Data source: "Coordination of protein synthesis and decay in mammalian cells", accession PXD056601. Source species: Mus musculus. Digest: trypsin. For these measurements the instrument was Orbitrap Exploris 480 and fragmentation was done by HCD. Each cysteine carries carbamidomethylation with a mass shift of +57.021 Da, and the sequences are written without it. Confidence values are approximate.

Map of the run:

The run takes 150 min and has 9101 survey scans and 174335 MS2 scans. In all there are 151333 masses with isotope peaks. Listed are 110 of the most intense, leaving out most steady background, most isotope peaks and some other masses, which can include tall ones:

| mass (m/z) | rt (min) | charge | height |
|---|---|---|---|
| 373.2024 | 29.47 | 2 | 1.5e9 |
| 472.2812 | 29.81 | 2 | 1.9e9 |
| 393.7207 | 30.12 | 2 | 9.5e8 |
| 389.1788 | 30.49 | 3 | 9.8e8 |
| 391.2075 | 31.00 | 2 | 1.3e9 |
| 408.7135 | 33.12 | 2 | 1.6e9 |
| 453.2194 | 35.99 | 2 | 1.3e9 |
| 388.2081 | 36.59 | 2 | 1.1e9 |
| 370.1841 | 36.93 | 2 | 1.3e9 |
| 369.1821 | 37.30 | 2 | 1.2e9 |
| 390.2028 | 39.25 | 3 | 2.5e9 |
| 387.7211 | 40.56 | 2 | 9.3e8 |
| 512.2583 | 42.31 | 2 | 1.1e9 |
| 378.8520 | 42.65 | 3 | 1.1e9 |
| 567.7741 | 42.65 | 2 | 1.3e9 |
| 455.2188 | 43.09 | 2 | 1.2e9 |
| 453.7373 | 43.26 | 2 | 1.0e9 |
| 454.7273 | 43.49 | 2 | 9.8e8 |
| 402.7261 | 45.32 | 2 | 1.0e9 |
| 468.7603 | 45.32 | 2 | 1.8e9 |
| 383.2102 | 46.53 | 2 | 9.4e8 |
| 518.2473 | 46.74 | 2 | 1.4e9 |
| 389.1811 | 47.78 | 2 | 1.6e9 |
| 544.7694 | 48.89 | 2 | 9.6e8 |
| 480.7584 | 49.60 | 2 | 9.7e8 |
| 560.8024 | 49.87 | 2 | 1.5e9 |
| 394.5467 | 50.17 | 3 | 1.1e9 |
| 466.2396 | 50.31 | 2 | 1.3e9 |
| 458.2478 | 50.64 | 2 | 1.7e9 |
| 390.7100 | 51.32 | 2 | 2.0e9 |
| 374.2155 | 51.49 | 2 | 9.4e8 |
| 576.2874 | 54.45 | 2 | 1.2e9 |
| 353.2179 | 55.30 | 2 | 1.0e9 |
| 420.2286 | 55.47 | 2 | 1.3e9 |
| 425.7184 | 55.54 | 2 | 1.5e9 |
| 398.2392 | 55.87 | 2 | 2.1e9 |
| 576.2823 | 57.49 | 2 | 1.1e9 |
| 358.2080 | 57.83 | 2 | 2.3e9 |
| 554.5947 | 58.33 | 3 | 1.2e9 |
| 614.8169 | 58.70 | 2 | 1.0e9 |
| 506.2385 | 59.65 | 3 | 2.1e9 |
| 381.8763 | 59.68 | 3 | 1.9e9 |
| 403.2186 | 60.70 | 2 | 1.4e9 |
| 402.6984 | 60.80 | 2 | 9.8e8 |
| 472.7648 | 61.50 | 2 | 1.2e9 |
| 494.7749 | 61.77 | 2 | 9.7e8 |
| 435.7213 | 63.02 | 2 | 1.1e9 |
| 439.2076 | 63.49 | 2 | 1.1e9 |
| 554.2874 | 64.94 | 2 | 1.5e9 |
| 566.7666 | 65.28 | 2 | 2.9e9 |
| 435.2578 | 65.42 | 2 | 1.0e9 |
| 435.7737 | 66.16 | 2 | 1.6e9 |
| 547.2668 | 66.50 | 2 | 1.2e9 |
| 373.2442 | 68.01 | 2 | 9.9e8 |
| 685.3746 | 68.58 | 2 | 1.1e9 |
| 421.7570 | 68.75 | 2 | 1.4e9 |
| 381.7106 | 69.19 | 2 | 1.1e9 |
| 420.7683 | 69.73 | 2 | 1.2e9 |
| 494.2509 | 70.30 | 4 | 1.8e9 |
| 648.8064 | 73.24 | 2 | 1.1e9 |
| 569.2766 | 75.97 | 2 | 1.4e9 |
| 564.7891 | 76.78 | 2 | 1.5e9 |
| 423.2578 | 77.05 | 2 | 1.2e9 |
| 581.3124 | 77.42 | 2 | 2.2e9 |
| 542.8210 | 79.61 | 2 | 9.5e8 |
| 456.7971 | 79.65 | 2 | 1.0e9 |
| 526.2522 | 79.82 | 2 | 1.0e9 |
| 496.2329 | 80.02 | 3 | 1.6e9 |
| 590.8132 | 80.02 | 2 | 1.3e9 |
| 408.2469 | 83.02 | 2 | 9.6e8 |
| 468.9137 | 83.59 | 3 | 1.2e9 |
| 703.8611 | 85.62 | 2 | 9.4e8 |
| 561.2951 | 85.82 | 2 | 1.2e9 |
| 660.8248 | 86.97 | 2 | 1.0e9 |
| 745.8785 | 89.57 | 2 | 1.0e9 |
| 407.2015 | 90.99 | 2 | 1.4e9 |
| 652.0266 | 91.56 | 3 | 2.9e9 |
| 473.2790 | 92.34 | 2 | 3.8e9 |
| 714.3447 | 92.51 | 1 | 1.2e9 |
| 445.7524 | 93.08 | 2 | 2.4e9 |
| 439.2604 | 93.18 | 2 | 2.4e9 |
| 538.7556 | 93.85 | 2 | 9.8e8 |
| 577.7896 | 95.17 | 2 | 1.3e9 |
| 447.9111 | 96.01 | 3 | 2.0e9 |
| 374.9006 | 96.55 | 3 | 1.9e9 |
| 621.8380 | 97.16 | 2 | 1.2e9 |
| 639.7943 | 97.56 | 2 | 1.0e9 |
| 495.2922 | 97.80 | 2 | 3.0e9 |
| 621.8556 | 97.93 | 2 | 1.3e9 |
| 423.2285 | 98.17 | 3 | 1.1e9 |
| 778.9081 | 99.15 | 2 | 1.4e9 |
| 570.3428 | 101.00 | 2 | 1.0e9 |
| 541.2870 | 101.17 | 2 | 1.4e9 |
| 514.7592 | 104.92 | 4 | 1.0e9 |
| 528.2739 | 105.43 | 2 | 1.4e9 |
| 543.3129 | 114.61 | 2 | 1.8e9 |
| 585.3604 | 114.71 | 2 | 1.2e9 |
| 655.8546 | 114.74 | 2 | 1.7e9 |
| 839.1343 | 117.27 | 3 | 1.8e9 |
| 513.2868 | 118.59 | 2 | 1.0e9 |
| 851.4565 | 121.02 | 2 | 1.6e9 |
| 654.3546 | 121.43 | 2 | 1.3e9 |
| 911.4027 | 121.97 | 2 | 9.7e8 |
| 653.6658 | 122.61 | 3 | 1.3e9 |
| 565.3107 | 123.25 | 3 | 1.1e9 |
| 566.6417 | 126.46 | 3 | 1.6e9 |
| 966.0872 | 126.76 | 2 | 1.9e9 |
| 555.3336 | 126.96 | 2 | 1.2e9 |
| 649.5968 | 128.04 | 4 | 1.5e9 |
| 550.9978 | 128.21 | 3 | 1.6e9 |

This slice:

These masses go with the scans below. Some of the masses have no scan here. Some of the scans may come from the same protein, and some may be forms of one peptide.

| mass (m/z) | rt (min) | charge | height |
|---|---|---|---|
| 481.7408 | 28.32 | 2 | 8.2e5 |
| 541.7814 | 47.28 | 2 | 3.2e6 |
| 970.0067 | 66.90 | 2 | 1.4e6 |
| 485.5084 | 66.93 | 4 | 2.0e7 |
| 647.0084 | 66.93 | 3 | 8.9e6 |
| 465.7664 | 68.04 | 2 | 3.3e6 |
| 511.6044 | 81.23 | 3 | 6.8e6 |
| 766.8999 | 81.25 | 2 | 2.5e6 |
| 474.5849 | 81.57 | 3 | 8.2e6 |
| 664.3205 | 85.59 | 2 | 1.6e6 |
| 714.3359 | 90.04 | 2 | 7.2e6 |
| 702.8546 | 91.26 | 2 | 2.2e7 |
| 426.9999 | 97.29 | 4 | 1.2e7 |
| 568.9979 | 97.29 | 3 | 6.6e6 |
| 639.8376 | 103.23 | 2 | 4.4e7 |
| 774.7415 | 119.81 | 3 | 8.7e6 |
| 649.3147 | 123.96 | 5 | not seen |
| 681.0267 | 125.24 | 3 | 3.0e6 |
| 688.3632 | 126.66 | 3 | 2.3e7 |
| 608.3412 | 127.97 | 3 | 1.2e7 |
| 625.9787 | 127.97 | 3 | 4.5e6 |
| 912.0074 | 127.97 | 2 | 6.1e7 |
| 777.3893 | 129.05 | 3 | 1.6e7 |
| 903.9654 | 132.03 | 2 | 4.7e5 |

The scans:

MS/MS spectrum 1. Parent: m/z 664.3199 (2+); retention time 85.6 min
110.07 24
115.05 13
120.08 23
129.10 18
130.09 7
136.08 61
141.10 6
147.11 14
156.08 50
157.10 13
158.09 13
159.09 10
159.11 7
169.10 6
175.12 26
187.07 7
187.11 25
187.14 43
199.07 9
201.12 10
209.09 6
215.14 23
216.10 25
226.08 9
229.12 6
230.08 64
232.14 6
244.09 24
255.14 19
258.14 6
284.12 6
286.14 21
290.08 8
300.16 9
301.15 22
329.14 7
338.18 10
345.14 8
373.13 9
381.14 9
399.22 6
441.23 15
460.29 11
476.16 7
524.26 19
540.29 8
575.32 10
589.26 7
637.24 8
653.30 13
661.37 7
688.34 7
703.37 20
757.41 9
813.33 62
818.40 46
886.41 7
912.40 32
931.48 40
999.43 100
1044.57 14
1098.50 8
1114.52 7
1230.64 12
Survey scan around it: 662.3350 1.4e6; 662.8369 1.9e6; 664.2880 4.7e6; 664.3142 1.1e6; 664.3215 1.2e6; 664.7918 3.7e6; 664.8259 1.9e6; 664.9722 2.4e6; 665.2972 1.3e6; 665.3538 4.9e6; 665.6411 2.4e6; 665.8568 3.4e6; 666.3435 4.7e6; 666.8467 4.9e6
Peptide candidates:
#1 NEESQSIVWVH, 80%
Protein: Ataxin-10 (Atxn10, P28658), if the peptide is right
Explained peaks: 156.08 = y1 +H; 255.14 = y2 +V; 441.23 = y3 +W; 540.29 = y4 +V; 244.09 = b2 +NE; 373.13 = b3 +E; 226.08 = b2-H2O; 216.10 = a2; 345.14 = a3; 110.07 = immonium H; 159.09 = immonium W

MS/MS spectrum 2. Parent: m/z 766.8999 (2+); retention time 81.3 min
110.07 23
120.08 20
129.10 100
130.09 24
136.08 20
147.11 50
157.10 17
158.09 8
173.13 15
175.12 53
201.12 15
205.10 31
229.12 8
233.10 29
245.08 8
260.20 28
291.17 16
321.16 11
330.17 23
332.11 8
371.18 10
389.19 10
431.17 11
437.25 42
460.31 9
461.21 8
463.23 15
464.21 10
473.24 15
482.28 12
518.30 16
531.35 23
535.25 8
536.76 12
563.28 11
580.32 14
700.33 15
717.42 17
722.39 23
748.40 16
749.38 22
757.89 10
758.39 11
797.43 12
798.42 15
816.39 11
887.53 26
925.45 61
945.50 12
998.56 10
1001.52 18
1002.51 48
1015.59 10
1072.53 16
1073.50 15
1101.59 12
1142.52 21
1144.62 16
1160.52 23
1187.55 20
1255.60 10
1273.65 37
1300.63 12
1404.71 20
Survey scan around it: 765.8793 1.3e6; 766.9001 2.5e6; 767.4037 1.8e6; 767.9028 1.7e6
Peptide candidates:
#1 KMEEQGLADASLLK, 99%
Protein: Ataxin-10 (Atxn10, P28658)
Explained peaks: 147.11 = y1 +K; 260.20 = y2 +L; 460.31 = y4 +SL; 531.35 = y5 +A; 717.42 = y7 +AD; 887.53 = y9 +GL; 1015.59 = y10 +Q; 1144.62 = y11 +E; 1273.65 = y12 +E; 1404.71 = y13 +M; 389.19 = b3 +KME; 816.39 = b7; 1073.50 = b10 +ADA; 1160.52 = b11 +S; 129.10 = y1-H2O; 130.09 = y1-NH3; 998.56 = y10-NH3; 371.18 = b3-H2O; 1142.52 = b11-H2O; 1255.60 = b12-H2O; 757.89 = p-H2O++; 758.39 = p-NH3++

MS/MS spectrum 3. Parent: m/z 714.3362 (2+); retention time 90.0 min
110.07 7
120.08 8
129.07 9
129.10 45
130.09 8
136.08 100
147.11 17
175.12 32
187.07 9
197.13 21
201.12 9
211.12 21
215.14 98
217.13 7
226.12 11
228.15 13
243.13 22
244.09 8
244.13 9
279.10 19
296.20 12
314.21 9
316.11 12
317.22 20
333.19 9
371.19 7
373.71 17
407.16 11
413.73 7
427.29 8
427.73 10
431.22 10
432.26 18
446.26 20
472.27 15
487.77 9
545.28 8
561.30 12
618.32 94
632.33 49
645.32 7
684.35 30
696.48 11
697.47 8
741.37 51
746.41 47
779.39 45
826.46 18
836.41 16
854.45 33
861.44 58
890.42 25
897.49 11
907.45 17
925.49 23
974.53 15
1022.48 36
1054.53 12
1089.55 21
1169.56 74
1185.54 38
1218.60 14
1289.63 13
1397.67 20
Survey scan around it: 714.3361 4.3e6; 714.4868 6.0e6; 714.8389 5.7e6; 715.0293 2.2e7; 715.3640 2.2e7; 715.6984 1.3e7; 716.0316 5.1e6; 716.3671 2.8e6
Peptide candidates:
#1 EIYDQFGEEGLK, 99%
Protein: DnaJ homolog subfamily B member 4 (Dnajb4, Q9D832)
Explained peaks: 147.11 = y1 +K; 317.22 = y3 +GL; 446.26 = y4 +E; 632.33 = y6 +GE; 779.39 = y7 +F; 907.45 = y8 +Q; 1022.48 = y9 +D; 1185.54 = y10 +Y; 243.13 = b2 +EI; 129.10 = y1-H2O; 130.09 = y1-NH3; 890.42 = y8-NH3; 215.14 = a2; 316.11 = internal-GEE; 407.16 = internal-YDQ; 120.08 = immonium F; 136.08 = immonium Y
Probably mixed in: ARPFPDGLAEDIDKGEVSAR/3 at m/z 715.03, with 175.12 = y1; 228.15 = b2; 333.19 = y3; 432.26 = y4; 472.27 = b4; 561.30 = y5; 618.32 = y6; 684.35 = b6; 741.37 = b7; 746.41 = y7; 854.45 = b8; 861.44 = y8; 925.49 = b9; 974.53 = y9; 1054.53 = b10; 1089.55 = y10; 1169.56 = b11; 1218.60 = y11; 1289.63 = y12; 1397.67 = b13

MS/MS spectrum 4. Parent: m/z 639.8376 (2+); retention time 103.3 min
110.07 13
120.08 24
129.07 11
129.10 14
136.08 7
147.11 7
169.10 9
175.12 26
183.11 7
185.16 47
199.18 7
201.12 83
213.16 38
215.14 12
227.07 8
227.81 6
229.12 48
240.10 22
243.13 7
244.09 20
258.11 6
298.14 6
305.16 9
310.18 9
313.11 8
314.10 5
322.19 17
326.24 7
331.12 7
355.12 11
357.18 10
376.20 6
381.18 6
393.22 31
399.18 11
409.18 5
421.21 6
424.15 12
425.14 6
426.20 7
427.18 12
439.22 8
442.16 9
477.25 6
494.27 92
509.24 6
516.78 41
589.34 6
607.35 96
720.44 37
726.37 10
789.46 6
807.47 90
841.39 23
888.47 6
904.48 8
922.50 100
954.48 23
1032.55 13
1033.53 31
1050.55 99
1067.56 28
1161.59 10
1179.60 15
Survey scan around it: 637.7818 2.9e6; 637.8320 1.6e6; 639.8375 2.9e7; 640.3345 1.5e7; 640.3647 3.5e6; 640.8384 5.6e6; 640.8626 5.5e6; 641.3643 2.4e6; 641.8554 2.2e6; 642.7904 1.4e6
Peptide candidates:
#1 VEQDSLLTAFR, 99%
Protein: Ataxin-10 (Atxn10, P28658)
Explained peaks: 175.12 = y1 +R; 322.19 = y2 +F; 393.22 = y3 +A; 494.27 = y4 +T; 607.35 = y5 +L; 720.44 = y6 +L; 807.47 = y7 +S; 922.50 = y8 +D; 1050.55 = y9 +Q; 1179.60 = y10 +E; 229.12 = b2 +VE; 357.18 = b3 +Q; 305.16 = y2-NH3; 376.20 = y3-NH3; 477.25 = y4-NH3; 589.34 = y5-H2O; 789.46 = y7-H2O; 904.48 = y8-H2O; 1032.55 = y9-H2O; 1033.53 = y9-NH3; 516.78 = y9-H2O++; 1161.59 = y10-H2O; 201.12 = a2; 215.14 = internal-LT; 240.10 = internal-EQ-H2O; 244.09 = internal-QD; 258.11 = internal-EQ; 313.11 = internal-QDS-H2O; 331.12 = internal-QDS; 120.08 = immonium F
Probably mixed in: IVLLDSSLEYK/2 at m/z 640.36, with 147.11 = y1; 213.16 = b2; 310.18 = y2; 326.24 = b3; 439.22 = y3; 726.37 = y6; 841.39 = y7; 954.48 = y8; 1067.56 = y9

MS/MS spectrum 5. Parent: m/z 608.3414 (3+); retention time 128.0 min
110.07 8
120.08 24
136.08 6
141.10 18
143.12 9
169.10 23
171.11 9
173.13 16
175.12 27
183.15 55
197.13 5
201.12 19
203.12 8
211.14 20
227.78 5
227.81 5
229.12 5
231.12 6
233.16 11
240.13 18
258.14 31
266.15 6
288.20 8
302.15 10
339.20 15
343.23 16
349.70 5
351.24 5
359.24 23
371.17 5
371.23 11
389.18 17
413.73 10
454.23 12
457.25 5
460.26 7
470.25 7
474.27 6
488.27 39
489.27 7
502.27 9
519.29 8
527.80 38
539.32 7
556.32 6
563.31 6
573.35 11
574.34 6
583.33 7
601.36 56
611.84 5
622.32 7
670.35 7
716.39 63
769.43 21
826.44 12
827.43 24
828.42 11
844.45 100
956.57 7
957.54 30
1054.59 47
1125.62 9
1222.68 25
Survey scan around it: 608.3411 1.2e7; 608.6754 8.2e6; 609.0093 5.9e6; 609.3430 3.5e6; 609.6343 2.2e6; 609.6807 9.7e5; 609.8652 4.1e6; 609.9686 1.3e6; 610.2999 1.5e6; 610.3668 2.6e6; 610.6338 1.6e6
Peptide candidates:
#1 LSGIMVPAPIQDLEALR, 99%
Protein: Ataxin-10 (Atxn10, P28658)
Explained peaks: 175.12 = y1 +R; 288.20 = y2 +L; 359.24 = y3 +A; 601.36 = y5 +LE; 716.39 = y6 +D; 844.45 = y7 +Q; 957.54 = y8 +I; 1054.59 = y9 +P; 527.80 = y9++; 1125.62 = y10 +A; 563.31 = y10++; 1222.68 = y11 +P; 611.84 = y11++; 201.12 = b2 +LS; 258.14 = b3 +G; 371.23 = b4 +I; 502.27 = b5 +M; 769.43 = b8 +VPA; 349.70 = y6-H2O++; 826.44 = y7-H2O; 827.43 = y7-NH3; 413.73 = y7-H2O++; 519.29 = y9-NH3++; 240.13 = b3-H2O; 583.33 = b6-H2O; 173.13 = a2; 343.23 = a4; 474.27 = a5; 141.10 = internal-PA-CO; 143.12 = internal-GI-CO; 169.10 = internal-PA; 171.11 = internal-GI; 183.15 = internal-PI-CO; 197.13 = internal-VP; 203.12 = internal-MV-CO; 211.14 = internal-PI; 229.12 = internal-DL; 231.12 = internal-MV; 266.15 = internal-PAP; 302.15 = internal-GIM; 339.20 = internal-PIQ; 389.18 = internal-SGIM; 454.23 = internal-PIQD; 622.32 = internal-PAPIQD

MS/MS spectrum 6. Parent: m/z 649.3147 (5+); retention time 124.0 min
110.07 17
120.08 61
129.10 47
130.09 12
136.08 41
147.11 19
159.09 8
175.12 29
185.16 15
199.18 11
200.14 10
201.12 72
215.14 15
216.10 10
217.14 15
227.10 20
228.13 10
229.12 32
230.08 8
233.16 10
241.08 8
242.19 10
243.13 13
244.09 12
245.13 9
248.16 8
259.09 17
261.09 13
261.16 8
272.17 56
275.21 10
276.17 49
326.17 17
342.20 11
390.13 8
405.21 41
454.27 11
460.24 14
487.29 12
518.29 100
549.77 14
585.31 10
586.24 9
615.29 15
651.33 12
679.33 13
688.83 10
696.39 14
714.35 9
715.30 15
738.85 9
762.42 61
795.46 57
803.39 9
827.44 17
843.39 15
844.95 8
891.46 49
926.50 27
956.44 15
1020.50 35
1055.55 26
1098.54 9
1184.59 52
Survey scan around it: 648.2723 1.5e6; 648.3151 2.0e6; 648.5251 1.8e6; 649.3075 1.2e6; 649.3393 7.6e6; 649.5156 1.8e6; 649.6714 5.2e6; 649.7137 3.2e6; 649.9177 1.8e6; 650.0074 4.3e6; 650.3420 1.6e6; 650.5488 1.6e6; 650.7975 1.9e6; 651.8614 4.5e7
Peptide candidates:
#1 NEESQSIVWVHAFPELFMSCLNHPDKK, 90%
Protein: Ataxin-10 (Atxn10, P28658)
Explained peaks: 147.11 = y1 +K; 275.21 = y2 +K; 487.29 = y4 +PD; 1098.54 = y9; 549.77 = y9++; 615.29 = y10++ +M; 688.83 = y11++ +F; 244.09 = b2 +NE; 129.10 = y1-H2O; 130.09 = y1-NH3; 216.10 = a2; 110.07 = immonium H; 120.08 = immonium F; 159.09 = immonium W
Probably mixed in: DILKPEVMEEIMLETR/3 at m/z 649.34, with 175.12 = y1; 229.12 = b2; 276.17 = y2; 342.20 = b3; 405.21 = y3; 518.29 = y4; 696.39 = b6; 762.42 = y6; 795.46 = b7; 891.46 = y7; 926.50 = b8; 1020.50 = y8; 1055.55 = b9; 1184.59 = b10

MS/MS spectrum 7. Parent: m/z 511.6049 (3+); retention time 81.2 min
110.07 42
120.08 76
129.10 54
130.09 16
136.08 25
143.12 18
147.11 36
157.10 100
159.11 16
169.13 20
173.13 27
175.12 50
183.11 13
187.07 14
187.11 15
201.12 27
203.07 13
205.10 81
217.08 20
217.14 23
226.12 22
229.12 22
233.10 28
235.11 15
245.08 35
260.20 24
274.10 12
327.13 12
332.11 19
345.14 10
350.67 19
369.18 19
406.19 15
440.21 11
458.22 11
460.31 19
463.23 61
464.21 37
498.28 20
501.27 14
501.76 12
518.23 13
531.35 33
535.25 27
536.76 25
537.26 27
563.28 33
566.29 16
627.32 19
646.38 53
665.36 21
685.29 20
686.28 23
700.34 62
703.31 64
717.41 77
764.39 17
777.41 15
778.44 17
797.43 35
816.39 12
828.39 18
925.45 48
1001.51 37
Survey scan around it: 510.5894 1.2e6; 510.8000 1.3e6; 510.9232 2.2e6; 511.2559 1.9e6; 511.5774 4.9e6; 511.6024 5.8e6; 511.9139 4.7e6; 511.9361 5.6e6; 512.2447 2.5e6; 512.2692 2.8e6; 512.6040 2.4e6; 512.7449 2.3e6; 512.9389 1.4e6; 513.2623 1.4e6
The same neutral mass as scan 2, in a different charge state and at about the same time. Recurring here: scan 2's b7, y1, y2, y4, y5 and y7.
Peptide candidates:
#1 KMEEQGLADASLLK, 99%
Protein: Ataxin-10 (Atxn10, P28658)
Explained peaks: 147.11 = y1 +K; 260.20 = y2 +L; 460.31 = y4 +SL; 531.35 = y5 +A; 646.38 = y6 +D; 717.41 = y7 +A; 518.23 = b4; 703.31 = b6 +QG; 816.39 = b7 +L; 129.10 = y1-H2O; 130.09 = y1-NH3; 685.29 = b6-H2O; 686.28 = b6-NH3; 274.10 = internal-DAS; 345.14 = internal-ADAS

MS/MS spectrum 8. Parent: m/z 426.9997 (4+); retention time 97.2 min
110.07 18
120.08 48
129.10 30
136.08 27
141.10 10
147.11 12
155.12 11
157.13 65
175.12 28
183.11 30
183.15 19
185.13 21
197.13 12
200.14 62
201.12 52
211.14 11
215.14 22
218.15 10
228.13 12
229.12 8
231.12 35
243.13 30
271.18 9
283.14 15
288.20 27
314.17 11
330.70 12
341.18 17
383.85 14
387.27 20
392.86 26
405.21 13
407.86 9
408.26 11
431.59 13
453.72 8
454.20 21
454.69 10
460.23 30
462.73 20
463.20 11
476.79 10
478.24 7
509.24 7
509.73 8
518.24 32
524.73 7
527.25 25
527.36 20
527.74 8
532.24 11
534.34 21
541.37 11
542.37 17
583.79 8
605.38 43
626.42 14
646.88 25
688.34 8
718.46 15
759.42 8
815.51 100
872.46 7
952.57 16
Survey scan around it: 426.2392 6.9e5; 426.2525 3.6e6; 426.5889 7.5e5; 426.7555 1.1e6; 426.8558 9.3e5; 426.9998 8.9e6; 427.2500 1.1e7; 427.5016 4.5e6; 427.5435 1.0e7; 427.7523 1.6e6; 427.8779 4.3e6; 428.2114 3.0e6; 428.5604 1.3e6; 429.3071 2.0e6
Peptide candidates:
#1 ALEVPDKHPLAFVIR, 99%
Protein: Large ribosomal subunit protein uL30-like 1 (Rpl7l1, Q9D8M4)
Explained peaks: 175.12 = y1 +R; 288.20 = y2 +I; 387.27 = y3 +V; 534.34 = y4 +F; 605.38 = y5 +A; 718.46 = y6 +L; 815.51 = y7 +P; 408.26 = y7++; 952.57 = y8 +H; 476.79 = y8++; 646.88 = y11++ +PDK; 431.59 = y11+++; 185.13 = b2 +AL; 314.17 = b3 +E; 271.18 = y2-NH3; 872.46 = b8-H2O; 157.13 = a2; 341.18 = internal-PDK; 478.24 = internal-PDKH; 110.07 = immonium H; 120.08 = immonium F

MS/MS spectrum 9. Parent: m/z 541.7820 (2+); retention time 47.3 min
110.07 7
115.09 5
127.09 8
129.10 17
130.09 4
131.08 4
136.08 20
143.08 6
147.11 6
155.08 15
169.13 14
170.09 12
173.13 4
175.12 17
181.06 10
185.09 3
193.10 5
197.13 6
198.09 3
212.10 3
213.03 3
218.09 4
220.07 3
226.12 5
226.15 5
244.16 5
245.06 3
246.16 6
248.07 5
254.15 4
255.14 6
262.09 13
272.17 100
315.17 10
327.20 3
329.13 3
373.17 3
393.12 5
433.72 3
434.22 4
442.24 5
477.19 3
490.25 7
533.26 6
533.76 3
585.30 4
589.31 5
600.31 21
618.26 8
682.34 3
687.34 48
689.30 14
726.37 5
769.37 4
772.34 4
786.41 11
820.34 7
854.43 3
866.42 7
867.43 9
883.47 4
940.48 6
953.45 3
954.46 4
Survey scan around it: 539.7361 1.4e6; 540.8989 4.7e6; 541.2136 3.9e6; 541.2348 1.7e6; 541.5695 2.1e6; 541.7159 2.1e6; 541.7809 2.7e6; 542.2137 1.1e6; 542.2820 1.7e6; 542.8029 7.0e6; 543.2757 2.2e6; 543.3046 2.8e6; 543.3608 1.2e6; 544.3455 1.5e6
Peptide candidates:
#1 AAGPVSGPAEAR, 99%
Protein: Paired mesoderm homeobox protein 2 (Prrx2, Q06348)
Explained peaks: 175.12 = y1 +R; 246.16 = y2 +A; 600.31 = y6; 687.34 = y7 +S; 786.41 = y8 +V; 883.47 = y9 +P; 442.24 = y9++; 940.48 = y10 +G; 143.08 = b2 +AA; 433.72 = y9-NH3++; 115.09 = a2; 533.26 = p-NH3++; 226.12 = internal-AGP
Probably mixed in: SCEAGYSPSYKEDK/3 at m/z 540.90, with 147.11 = y1; 248.07 = b2; 682.34 = y5; 769.37 = y6; 866.42 = y7; 953.45 = y8

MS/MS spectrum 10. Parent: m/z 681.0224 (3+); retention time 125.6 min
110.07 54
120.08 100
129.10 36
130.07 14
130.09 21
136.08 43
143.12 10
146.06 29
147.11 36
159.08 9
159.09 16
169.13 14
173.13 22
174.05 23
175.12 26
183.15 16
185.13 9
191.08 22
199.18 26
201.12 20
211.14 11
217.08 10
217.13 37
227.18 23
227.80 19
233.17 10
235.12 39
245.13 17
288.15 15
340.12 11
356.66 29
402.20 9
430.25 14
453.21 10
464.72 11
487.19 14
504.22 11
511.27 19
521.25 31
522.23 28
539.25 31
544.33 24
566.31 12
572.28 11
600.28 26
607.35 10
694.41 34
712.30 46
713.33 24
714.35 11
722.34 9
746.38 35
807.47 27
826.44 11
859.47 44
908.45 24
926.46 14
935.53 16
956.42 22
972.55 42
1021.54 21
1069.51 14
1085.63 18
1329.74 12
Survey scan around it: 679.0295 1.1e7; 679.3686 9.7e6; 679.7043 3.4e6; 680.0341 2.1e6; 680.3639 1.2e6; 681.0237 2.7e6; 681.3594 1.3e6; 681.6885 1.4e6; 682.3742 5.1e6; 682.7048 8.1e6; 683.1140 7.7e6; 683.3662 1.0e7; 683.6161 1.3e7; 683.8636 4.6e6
Peptide candidates:
#1 HPASEW[Trp->Kynurenin]PFLIISDHFLK, 90%
Protein: Ataxin-10 (Atxn10, P28658)
Explained peaks: 147.11 = y1 +K; 544.33 = y4 +HFL; 746.38 = y6 +SD; 859.47 = y7 +I; 972.55 = y8 +I; 1085.63 = y9 +L; 1329.74 = y11 +PF; 235.12 = b2 +HP; 522.23 = b5 +ASE; 712.30 = b6 +W[Trp->Kynurenin]; 356.66 = b6++; 956.42 = b8 +PF; 1069.51 = b9 +L; 129.10 = y1-H2O; 130.09 = y1-NH3; 288.15 = b3-H2O; 504.22 = b5-H2O; 159.08 = internal-AS; 173.13 = internal-IS-CO; 199.18 = internal-LI-CO; 201.12 = internal-IS; 217.08 = internal-SE; 217.13 = internal-PF-CO; 227.18 = internal-LI; 245.13 = internal-PF; 340.12 = internal-SDH; 453.21 = internal-ISDH; 487.19 = internal-SDHF; 110.07 = immonium H; 120.08 = immonium F; 159.09 = immonium W

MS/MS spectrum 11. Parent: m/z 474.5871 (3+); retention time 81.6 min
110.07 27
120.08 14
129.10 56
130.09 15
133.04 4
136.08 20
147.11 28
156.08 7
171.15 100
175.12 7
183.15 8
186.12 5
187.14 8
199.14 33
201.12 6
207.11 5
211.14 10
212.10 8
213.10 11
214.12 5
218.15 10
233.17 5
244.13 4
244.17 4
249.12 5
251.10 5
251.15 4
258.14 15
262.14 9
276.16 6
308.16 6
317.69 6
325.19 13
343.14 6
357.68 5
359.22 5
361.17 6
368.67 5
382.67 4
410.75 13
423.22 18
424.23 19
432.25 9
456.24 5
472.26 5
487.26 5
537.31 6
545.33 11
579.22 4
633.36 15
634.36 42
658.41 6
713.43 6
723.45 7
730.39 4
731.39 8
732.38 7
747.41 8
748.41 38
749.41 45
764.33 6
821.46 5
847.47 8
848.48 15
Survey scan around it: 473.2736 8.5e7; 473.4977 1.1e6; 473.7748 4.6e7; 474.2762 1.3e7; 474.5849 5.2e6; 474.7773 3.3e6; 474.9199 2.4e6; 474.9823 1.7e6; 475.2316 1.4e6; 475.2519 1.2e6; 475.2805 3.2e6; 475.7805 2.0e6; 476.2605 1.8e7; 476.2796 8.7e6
Peptide candidates:
#1 GKDYYHILGIDK, 99%
Protein: DnaJ homolog subfamily B member 4 (Dnajb4, Q9D832)
Explained peaks: 147.11 = y1 +K; 262.14 = y2 +D; 432.25 = y4 +GI; 545.33 = y5 +L; 658.41 = y6 +I; 186.12 = b2 +GK; 764.33 = b6; 382.67 = b6++; 129.10 = y1-H2O; 130.09 = y1-NH3; 244.13 = y2-H2O; 110.07 = immonium H; 136.08 = immonium Y

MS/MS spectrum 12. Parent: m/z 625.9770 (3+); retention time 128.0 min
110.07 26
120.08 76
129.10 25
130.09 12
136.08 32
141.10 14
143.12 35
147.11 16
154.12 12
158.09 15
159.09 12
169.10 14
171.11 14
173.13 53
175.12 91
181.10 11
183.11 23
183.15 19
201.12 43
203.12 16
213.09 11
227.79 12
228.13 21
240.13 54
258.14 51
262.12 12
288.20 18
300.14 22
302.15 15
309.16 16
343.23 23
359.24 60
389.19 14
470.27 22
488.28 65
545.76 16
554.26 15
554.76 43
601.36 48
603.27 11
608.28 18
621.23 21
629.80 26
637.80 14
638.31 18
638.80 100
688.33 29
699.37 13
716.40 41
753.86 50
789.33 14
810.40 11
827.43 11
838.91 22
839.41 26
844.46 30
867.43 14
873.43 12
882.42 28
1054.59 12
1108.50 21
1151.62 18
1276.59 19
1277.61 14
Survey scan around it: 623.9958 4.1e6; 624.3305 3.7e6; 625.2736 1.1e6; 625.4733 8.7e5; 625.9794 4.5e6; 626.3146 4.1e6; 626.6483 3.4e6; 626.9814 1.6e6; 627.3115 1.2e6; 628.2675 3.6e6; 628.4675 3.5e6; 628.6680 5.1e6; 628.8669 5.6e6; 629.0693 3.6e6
Peptide candidates: not identified

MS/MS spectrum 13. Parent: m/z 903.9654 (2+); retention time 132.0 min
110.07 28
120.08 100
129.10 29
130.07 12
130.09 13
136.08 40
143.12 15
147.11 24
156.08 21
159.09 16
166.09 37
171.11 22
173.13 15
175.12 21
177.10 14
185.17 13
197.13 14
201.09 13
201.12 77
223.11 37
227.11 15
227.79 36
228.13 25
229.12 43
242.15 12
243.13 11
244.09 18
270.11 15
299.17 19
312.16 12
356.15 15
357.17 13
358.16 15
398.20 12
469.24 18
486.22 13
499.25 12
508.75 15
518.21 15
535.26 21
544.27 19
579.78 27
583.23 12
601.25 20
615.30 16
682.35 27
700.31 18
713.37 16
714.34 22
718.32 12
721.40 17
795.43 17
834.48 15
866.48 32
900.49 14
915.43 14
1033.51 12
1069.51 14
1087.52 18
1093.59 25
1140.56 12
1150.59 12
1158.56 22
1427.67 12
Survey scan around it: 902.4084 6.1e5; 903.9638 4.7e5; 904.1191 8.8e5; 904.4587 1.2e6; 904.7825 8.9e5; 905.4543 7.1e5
Peptide candidates:
#1 DLEENLNIAINVIEAH, 99%
Protein: Ataxin-10 (Atxn10, P28658)
Explained peaks: 156.08 = y1 +H; 227.11 = y2 +A; 356.15 = y3 +E; 469.24 = y4 +I; 682.35 = y6 +NV; 795.43 = y7 +I; 866.48 = y8 +A; 1093.59 = y10 +NI; 229.12 = b2 +DL; 358.16 = b3 +E; 601.25 = b5 +EN; 714.34 = b6 +L; 583.23 = b5-H2O; 201.12 = a2; 299.17 = internal-NIA; 357.17 = internal-ENL; 486.22 = internal-LEEN; 110.07 = immonium H

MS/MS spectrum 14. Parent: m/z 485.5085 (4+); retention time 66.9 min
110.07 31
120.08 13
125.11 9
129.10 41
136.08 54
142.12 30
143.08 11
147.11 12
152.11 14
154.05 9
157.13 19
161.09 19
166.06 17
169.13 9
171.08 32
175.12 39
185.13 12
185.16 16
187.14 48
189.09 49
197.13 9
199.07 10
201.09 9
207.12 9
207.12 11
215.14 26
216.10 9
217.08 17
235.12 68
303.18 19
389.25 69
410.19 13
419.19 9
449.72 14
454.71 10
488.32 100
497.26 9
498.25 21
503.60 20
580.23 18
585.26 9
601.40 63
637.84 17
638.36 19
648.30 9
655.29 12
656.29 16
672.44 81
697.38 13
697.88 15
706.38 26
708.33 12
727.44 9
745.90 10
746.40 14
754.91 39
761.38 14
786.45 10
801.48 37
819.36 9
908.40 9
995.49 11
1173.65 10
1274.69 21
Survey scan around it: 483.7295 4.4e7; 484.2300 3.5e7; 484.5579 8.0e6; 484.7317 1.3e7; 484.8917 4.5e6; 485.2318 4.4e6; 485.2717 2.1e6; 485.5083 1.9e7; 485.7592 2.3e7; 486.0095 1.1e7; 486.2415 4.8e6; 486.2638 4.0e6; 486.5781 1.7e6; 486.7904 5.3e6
Peptide candidates:
#1 LTSEPHTEDKEALVTIR, 99%
Protein: Ataxin-10 (Atxn10, P28658)
Explained peaks: 175.12 = y1 +R; 389.25 = y3 +TI; 488.32 = y4 +V; 601.40 = y5 +L; 672.44 = y6 +A; 801.48 = y7 +E; 1173.65 = y10 +EDK; 1274.69 = y11 +T; 637.84 = y11++; 706.38 = y12++ +H; 754.91 = y13++ +P; 503.60 = y13+++; 215.14 = b2 +LT; 697.38 = y12-H2O++; 745.90 = y13-H2O++; 197.13 = b2-H2O; 187.14 = a2; 157.13 = internal-AL-CO; 161.09 = internal-TS-CO; 171.08 = internal-TS-H2O; 185.13 = internal-AL; 189.09 = internal-TS; 199.07 = internal-SE-H2O; 201.09 = internal-EA; 207.12 = internal-PH-CO; 217.08 = internal-SE; 235.12 = internal-PH; 580.23 = internal-PHTED; 708.33 = internal-PHTEDK; 110.07 = immonium H; 697.88 = y12-H2O++ isotope; 746.40 = y13-H2O++ isotope

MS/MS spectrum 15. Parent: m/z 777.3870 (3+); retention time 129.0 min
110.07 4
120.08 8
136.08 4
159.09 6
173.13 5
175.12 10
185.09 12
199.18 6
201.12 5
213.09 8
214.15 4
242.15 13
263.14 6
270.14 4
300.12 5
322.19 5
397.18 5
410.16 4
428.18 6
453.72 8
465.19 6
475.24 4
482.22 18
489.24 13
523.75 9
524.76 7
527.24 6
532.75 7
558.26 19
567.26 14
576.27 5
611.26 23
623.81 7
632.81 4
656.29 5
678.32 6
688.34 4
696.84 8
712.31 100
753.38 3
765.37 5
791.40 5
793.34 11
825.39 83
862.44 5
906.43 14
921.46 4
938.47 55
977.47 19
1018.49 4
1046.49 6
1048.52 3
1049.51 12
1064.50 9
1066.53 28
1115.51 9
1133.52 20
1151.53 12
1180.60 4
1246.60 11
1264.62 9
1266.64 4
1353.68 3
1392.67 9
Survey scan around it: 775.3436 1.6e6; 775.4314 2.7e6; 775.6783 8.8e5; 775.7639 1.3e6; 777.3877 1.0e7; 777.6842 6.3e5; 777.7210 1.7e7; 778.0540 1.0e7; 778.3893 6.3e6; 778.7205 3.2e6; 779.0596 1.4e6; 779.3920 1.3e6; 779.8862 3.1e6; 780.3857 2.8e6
Peptide candidates:
#1 DPSQVEHLASSLQLITECFR, 99%
Protein: Ataxin-10 (Atxn10, P28658)
Explained peaks: 175.12 = y1 +R; 322.19 = y2 +F; 482.22 = y3 +C; 611.26 = y4 +E; 712.31 = y5 +T; 825.39 = y6 +I; 938.47 = y7 +L; 1066.53 = y8 +Q; 1266.64 = y10 +SL; 1353.68 = y11 +S; 213.09 = b2 +DP; 300.12 = b3 +S; 428.18 = b4 +Q; 527.24 = b5 +V; 656.29 = b6 +E; 793.34 = b7 +H; 397.18 = b7++; 906.43 = b8 +L; 453.72 = b8++; 977.47 = b9 +A; 489.24 = b9++; 1064.50 = b10 +S; 532.75 = b10++; 1151.53 = b11 +S; 576.27 = b11++; 1264.62 = b12 +L; 632.81 = b12++; 1392.67 = b13 +Q; 696.84 = b13++; 753.38 = b14++ +L; 465.19 = y3-NH3; 921.46 = y7-NH3; 1048.52 = y8-H2O; 1049.51 = y8-NH3; 524.76 = y8-H2O++; 410.16 = b4-H2O; 1046.49 = b10-H2O; 523.75 = b10-H2O++; 1133.52 = b11-H2O; 567.26 = b11-H2O++; 1246.60 = b12-H2O; 623.81 = b12-H2O++; 185.09 = a2; 173.13 = internal-SL-CO; 201.12 = internal-SL; 214.15 = internal-LQ-CO; 242.15 = internal-LQ; 110.07 = immonium H; 120.08 = immonium F

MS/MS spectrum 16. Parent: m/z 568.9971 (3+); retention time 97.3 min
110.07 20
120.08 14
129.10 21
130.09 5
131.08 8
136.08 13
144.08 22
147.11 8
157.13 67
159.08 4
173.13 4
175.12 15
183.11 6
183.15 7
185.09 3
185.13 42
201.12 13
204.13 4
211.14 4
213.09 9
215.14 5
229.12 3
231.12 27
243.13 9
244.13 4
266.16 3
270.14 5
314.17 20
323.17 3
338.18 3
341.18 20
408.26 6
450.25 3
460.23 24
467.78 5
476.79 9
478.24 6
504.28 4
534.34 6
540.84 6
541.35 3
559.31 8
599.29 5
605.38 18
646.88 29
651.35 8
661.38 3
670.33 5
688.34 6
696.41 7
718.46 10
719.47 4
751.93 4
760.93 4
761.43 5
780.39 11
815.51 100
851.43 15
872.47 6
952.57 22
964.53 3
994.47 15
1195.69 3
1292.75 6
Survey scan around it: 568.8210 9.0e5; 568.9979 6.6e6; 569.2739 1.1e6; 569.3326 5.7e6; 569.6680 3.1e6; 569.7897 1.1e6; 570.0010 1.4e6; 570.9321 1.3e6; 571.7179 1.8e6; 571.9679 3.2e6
The same neutral mass as scan 8, at another charge and at about the same time. The peaks in common include scan 8's y4, y5, y6, y7, y7++, y8, y8++ and y11++.
Peptide candidates:
#1 ALEVPDKHPLAFVIR, 99%
Protein: Large ribosomal subunit protein uL30-like 1 (Rpl7l1, Q9D8M4)
Explained peaks: 175.12 = y1 +R; 534.34 = y4 +FVI; 605.38 = y5 +A; 718.46 = y6 +L; 815.51 = y7 +P; 408.26 = y7++; 952.57 = y8 +H; 476.79 = y8++; 540.84 = y9++ +K; 1195.69 = y10 +D; 1292.75 = y11 +P; 646.88 = y11++; 696.41 = y12++ +V; 760.93 = y13++ +E; 185.13 = b2 +AL; 314.17 = b3 +E; 751.93 = y13-H2O++; 872.47 = b8-H2O; 651.35 = b12-NH3++; 157.13 = a2; 183.15 = internal-PL-CO; 185.09 = internal-PD-CO; 201.12 = internal-EV-CO; 211.14 = internal-PL; 213.09 = internal-PD; 215.14 = internal-LE-CO; 229.12 = internal-EV; 243.13 = internal-LE; 244.13 = internal-DK; 266.16 = internal-KH; 341.18 = internal-PDK; 478.24 = internal-PDKH; 110.07 = immonium H; 120.08 = immonium F; 761.43 = y13++ isotope

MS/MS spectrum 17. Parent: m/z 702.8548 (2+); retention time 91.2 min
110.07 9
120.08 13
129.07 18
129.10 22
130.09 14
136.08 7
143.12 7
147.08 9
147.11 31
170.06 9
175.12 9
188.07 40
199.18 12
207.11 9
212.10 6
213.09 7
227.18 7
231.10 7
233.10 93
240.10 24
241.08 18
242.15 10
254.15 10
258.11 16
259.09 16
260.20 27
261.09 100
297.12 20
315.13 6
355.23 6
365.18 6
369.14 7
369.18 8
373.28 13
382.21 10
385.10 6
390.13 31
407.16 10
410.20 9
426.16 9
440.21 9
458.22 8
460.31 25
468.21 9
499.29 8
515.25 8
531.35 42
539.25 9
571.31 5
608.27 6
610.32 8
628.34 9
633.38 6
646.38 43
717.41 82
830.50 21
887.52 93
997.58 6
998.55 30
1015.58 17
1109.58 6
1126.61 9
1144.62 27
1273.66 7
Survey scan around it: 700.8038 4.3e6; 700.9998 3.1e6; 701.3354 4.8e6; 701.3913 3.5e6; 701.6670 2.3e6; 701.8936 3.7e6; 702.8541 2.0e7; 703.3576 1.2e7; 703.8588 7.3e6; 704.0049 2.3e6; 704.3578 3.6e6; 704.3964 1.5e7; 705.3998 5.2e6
Against scan 2, this peptide measures about 128.09 Da lighter. Shared peaks include scan 2's y2, y4, y5, y7, y9, y10, y11 and y12.
Peptide candidates:
#1 MEEQGLADASLLK, 99%
Protein: Ataxin-10 (Atxn10, P28658)
Explained peaks: 147.11 = y1 +K; 260.20 = y2 +L; 373.28 = y3 +L; 460.31 = y4 +S; 531.35 = y5 +A; 646.38 = y6 +D; 717.41 = y7 +A; 830.50 = y8 +L; 887.52 = y9 +G; 1015.58 = y10 +Q; 1144.62 = y11 +E; 1273.66 = y12 +E; 261.09 = b2 +ME; 390.13 = b3 +E; 129.10 = y1-H2O; 130.09 = y1-NH3; 998.55 = y10-NH3; 1126.61 = y11-H2O; 233.10 = a2; 199.18 = internal-LL-CO; 227.18 = internal-LL; 231.10 = internal-EE-CO; 240.10 = internal-EQ-H2O; 241.08 = internal-EE-H2O; 242.15 = internal-GLA; 258.11 = internal-EQ; 259.09 = internal-EE; 297.12 = internal-EQG-H2O; 315.13 = internal-EQG

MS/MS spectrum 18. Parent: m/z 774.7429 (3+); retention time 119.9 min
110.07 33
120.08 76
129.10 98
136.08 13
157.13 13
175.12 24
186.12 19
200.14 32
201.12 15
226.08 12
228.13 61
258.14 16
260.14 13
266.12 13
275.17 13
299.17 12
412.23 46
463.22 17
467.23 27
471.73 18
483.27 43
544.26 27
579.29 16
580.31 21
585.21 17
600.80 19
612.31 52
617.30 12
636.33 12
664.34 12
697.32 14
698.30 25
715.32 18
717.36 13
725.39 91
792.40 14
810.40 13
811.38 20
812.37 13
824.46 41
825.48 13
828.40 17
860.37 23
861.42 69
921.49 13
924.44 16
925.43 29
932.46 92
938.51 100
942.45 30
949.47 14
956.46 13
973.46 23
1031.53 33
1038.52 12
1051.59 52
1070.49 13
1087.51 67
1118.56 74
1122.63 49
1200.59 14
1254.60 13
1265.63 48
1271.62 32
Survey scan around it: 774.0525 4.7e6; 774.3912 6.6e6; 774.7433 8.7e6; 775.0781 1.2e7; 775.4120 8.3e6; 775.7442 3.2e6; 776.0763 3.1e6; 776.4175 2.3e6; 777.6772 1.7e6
Peptide candidates:
#1 MKDLEENLNIAINVIEAHQK, 99%
Protein: Ataxin-10 (Atxn10, P28658)
Explained peaks: 275.17 = y2 +QK; 412.23 = y3 +H; 483.27 = y4 +A; 612.31 = y5 +E; 725.39 = y6 +I; 824.46 = y7 +V; 938.51 = y8 +N; 1051.59 = y9 +I; 1122.63 = y10 +A; 260.14 = b2 +MK; 617.30 = b5 +DLE; 973.46 = b8 +ENL; 1087.51 = b9 +N; 544.26 = b9++; 1200.59 = b10 +I; 600.80 = b10++; 1271.62 = b11 +A; 129.10 = y1-H2O; 258.14 = y2-NH3; 921.49 = y8-NH3; 1070.49 = b9-NH3; 1254.60 = b11-NH3; 200.14 = internal-NL-CO; 228.13 = internal-NL; 266.12 = internal-HQ; 299.17 = internal-NIA; 110.07 = immonium H

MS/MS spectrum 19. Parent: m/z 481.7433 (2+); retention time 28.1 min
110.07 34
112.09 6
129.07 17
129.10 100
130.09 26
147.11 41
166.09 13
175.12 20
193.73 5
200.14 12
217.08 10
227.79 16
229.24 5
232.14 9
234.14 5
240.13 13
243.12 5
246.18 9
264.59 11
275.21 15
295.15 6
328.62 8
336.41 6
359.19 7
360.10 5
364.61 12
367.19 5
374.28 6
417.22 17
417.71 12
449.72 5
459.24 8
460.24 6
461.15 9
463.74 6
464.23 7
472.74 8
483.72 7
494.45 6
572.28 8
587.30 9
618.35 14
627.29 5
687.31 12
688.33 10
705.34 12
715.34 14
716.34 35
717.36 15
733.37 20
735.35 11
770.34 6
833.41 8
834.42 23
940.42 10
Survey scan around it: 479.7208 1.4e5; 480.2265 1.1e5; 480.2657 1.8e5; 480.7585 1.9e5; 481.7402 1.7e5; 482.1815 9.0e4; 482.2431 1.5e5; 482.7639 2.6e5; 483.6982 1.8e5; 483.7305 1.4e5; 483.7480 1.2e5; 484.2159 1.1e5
Peptide candidates:
#1 GATDEDVKK, 99%
Protein: DnaJ homolog subfamily B member 4 (Dnajb4, Q9D832)
Explained peaks: 147.11 = y1 +K; 275.21 = y2 +K; 374.28 = y3 +V; 618.35 = y5 +ED; 733.37 = y6 +D; 367.19 = y6++; 834.42 = y7 +T; 417.71 = y7++; 129.07 = b2 +GA; 129.10 = y1-H2O; 130.09 = y1-NH3; 360.10 = internal-DED; 461.15 = internal-TDED

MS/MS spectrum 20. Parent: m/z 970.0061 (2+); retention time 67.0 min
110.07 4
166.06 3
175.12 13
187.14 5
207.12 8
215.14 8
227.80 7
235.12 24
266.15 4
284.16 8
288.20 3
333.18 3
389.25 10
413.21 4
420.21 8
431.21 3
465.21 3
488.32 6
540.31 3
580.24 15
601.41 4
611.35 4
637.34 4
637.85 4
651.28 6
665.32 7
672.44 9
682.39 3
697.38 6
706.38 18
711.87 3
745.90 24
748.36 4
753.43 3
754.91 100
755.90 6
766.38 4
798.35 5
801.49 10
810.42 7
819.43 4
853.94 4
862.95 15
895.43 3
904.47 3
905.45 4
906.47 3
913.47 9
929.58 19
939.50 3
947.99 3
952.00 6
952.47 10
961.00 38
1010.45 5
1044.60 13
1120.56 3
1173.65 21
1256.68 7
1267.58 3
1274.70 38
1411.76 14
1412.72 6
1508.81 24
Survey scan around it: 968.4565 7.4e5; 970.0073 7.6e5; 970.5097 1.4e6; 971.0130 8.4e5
The same neutral mass as scan 14, at another charge and at about the same time. The peaks in common include that scan's y5, y6, y7, y10, y11, y11++, y12++ and y13++.
Peptide candidates:
#1 LTSEPHTEDKEALVTIR, 99%
Protein: Ataxin-10 (Atxn10, P28658)
Explained peaks: 175.12 = y1 +R; 288.20 = y2 +I; 389.25 = y3 +T; 488.32 = y4 +V; 601.41 = y5 +L; 672.44 = y6 +A; 801.49 = y7 +E; 929.58 = y8 +K; 1044.60 = y9 +D; 1173.65 = y10 +E; 1274.70 = y11 +T; 637.85 = y11++; 1411.76 = y12 +H; 706.38 = y12++; 1508.81 = y13 +P; 754.91 = y13++; 819.43 = y14++ +E; 862.95 = y15++ +S; 913.47 = y16++ +T; 215.14 = b2 +LT; 431.21 = b4 +SE; 665.32 = b6 +PH; 766.38 = b7 +T; 895.43 = b8 +E; 1010.45 = b9 +D; 1267.58 = b11 +KE; 1256.68 = y11-H2O; 697.38 = y12-H2O++; 745.90 = y13-H2O++; 810.42 = y14-H2O++; 853.94 = y15-H2O++; 904.47 = y16-H2O++; 284.16 = b3-H2O; 413.21 = b4-H2O; 748.36 = b7-H2O; 187.14 = a2; 961.00 = p-H2O++; 207.12 = internal-PH-CO; 235.12 = internal-PH; 465.21 = internal-EPHT; 580.24 = internal-PHTED; 110.07 = immonium H

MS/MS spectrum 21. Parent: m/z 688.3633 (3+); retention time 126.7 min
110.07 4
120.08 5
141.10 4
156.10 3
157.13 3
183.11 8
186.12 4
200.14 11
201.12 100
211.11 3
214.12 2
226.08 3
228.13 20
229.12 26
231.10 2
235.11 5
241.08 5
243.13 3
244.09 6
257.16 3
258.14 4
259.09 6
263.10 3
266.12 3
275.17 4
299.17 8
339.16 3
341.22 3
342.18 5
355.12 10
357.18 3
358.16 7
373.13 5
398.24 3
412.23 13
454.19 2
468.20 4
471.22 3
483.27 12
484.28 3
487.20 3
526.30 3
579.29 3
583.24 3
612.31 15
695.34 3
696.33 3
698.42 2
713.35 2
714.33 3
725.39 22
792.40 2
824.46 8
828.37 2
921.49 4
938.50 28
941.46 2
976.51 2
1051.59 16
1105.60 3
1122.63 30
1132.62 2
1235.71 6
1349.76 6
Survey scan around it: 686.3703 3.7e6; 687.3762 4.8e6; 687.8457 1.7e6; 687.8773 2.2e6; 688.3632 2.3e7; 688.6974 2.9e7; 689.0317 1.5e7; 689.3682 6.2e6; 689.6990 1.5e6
Compared with scan 13, this peptide measures about 256.15 Da heavier. Shared peaks include that scan's b2, b3 and b6. Shifted by that mass: scan 13's y1 to 412.23 (y3 here), y2 to 483.27 (y4 here), y3 to 612.31 (y5 here), y4 to 725.39 (y6 here), y6 to 938.50 (y8 here).
Peptide candidates:
#1 DLEENLNIAINVIEAHQK, 99%
Protein: Ataxin-10 (Atxn10, P28658)
Explained peaks: 275.17 = y2 +QK; 412.23 = y3 +H; 483.27 = y4 +A; 612.31 = y5 +E; 725.39 = y6 +I; 824.46 = y7 +V; 938.50 = y8 +N; 1051.59 = y9 +I; 526.30 = y9++; 1122.63 = y10 +A; 1235.71 = y11 +I; 1349.76 = y12 +N; 229.12 = b2 +DL; 358.16 = b3 +E; 487.20 = b4 +E; 714.33 = b6 +NL; 828.37 = b7 +N; 941.46 = b8 +I; 257.16 = y2-H2O; 258.14 = y2-NH3; 1105.60 = y10-NH3; 211.11 = b2-H2O; 583.24 = b5-H2O; 696.33 = b6-H2O; 201.12 = a2; 186.12 = internal-NV-CO; 200.14 = internal-NL-CO; 214.12 = internal-NV; 226.08 = internal-EN-H2O; 228.13 = internal-NL; 231.10 = internal-EE-CO; 241.08 = internal-EE-H2O; 243.13 = internal-LE; 244.09 = internal-EN; 259.09 = internal-EE; 266.12 = internal-HQ; 299.17 = internal-NIA; 339.16 = internal-ENL-H2O; 341.22 = internal-LNI; 342.18 = internal-NLN; 355.12 = internal-EEN-H2O; 357.18 = internal-ENL; 373.13 = internal-EEN; 398.24 = internal-AINV; 471.22 = internal-ENLN; 110.07 = immonium H

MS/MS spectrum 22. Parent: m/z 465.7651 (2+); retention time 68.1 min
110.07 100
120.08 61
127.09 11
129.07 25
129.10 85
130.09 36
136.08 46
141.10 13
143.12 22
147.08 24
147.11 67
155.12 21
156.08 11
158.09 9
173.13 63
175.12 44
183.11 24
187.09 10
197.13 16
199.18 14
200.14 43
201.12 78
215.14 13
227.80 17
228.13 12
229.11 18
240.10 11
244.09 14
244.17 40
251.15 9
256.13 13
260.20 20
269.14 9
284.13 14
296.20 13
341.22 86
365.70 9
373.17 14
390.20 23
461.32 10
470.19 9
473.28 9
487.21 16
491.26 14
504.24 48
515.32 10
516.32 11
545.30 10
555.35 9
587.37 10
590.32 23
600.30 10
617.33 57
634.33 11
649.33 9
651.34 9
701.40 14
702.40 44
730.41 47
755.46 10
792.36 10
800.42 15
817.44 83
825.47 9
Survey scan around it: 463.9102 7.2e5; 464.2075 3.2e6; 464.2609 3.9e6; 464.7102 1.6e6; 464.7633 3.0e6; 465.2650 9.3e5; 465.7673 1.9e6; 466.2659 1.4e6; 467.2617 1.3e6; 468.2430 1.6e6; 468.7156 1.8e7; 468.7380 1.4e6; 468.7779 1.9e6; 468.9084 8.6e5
Peptide candidates:
#1 ISLLNNEK, 99%
Protein: RAB11-binding protein RELCH (Relch, Q148V7)
Explained peaks: 147.11 = y1 +K; 390.20 = y3 +NE; 504.24 = y4 +N; 617.33 = y5 +L; 730.41 = y6 +L; 817.44 = y7 +S; 201.12 = b2 +IS; 129.10 = y1-H2O; 130.09 = y1-NH3; 373.17 = y3-NH3; 487.21 = y4-NH3; 600.30 = y5-NH3; 800.42 = y7-NH3; 183.11 = b2-H2O; 296.20 = b3-H2O; 173.13 = a2; 341.22 = internal-LLN

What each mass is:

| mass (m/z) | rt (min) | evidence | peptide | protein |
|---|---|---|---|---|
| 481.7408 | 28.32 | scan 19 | GATDEDVKK | Dnajb4 |
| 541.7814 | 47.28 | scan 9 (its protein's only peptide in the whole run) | AAGPVSGPAEAR | Prrx2 (rests on one peptide) |
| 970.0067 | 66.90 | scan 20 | LTSEPHTEDKEALVTIR | Atxn10 |
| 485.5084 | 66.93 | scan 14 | LTSEPHTEDKEALVTIR | Atxn10 |
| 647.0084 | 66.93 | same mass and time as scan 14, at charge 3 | LTSEPHTEDKEALVTIR | Atxn10 |
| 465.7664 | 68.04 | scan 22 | ISLLNNEK | Relch |
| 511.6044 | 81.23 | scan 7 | KMEEQGLADASLLK | Atxn10 |
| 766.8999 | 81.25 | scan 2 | KMEEQGLADASLLK | Atxn10 |
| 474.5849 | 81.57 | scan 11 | GKDYYHILGIDK | Dnajb4 |
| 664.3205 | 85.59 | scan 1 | NEESQSIVWVH (uncertain) | Atxn10, if the peptide is right |
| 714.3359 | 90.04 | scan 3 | EIYDQFGEEGLK | Dnajb4 |
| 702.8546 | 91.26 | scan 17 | MEEQGLADASLLK | Atxn10 |
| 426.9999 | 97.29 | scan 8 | ALEVPDKHPLAFVIR | Rpl7l1 |
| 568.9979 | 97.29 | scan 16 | ALEVPDKHPLAFVIR | Rpl7l1 |
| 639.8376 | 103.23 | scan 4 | VEQDSLLTAFR | Atxn10 |
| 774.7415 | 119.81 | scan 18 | MKDLEENLNIAINVIEAHQK | Atxn10 |
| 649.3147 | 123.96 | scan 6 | NEESQSIVWVHAFPELFMSCLNHPDKK | Atxn10 |
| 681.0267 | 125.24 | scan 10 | HPASEW[Trp->Kynurenin]PFLIISDHFLK | Atxn10 |
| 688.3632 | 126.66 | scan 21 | DLEENLNIAINVIEAHQK | Atxn10 |
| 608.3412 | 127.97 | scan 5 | LSGIMVPAPIQDLEALR | Atxn10 |
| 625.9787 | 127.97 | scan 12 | unlabelled | - |
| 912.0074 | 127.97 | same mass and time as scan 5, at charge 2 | LSGIMVPAPIQDLEALR | Atxn10 |
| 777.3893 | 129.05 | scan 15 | DPSQVEHLASSLQLITECFR | Atxn10 |
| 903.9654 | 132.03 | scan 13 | DLEENLNIAINVIEAH | Atxn10 |

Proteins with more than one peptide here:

- Scans 2, 4, 5, 6, 7, 10, 13, 14, 15, 17, 18, 20 and 21: 11 peptides of Ataxin-10 (Atxn10, P28658). These scans cover residues 11-27, 67-86, 123-133, 146-172, 190-226, 289-305 and 438-451 of its 475 residues. Scan 1 may belong here too.
- Scans 3, 11 and 19: 3 peptides of DnaJ homolog subfamily B member 4 (Dnajb4, Q9D832). These scans cover residues 2-22 and 62-73 of its 337 residues.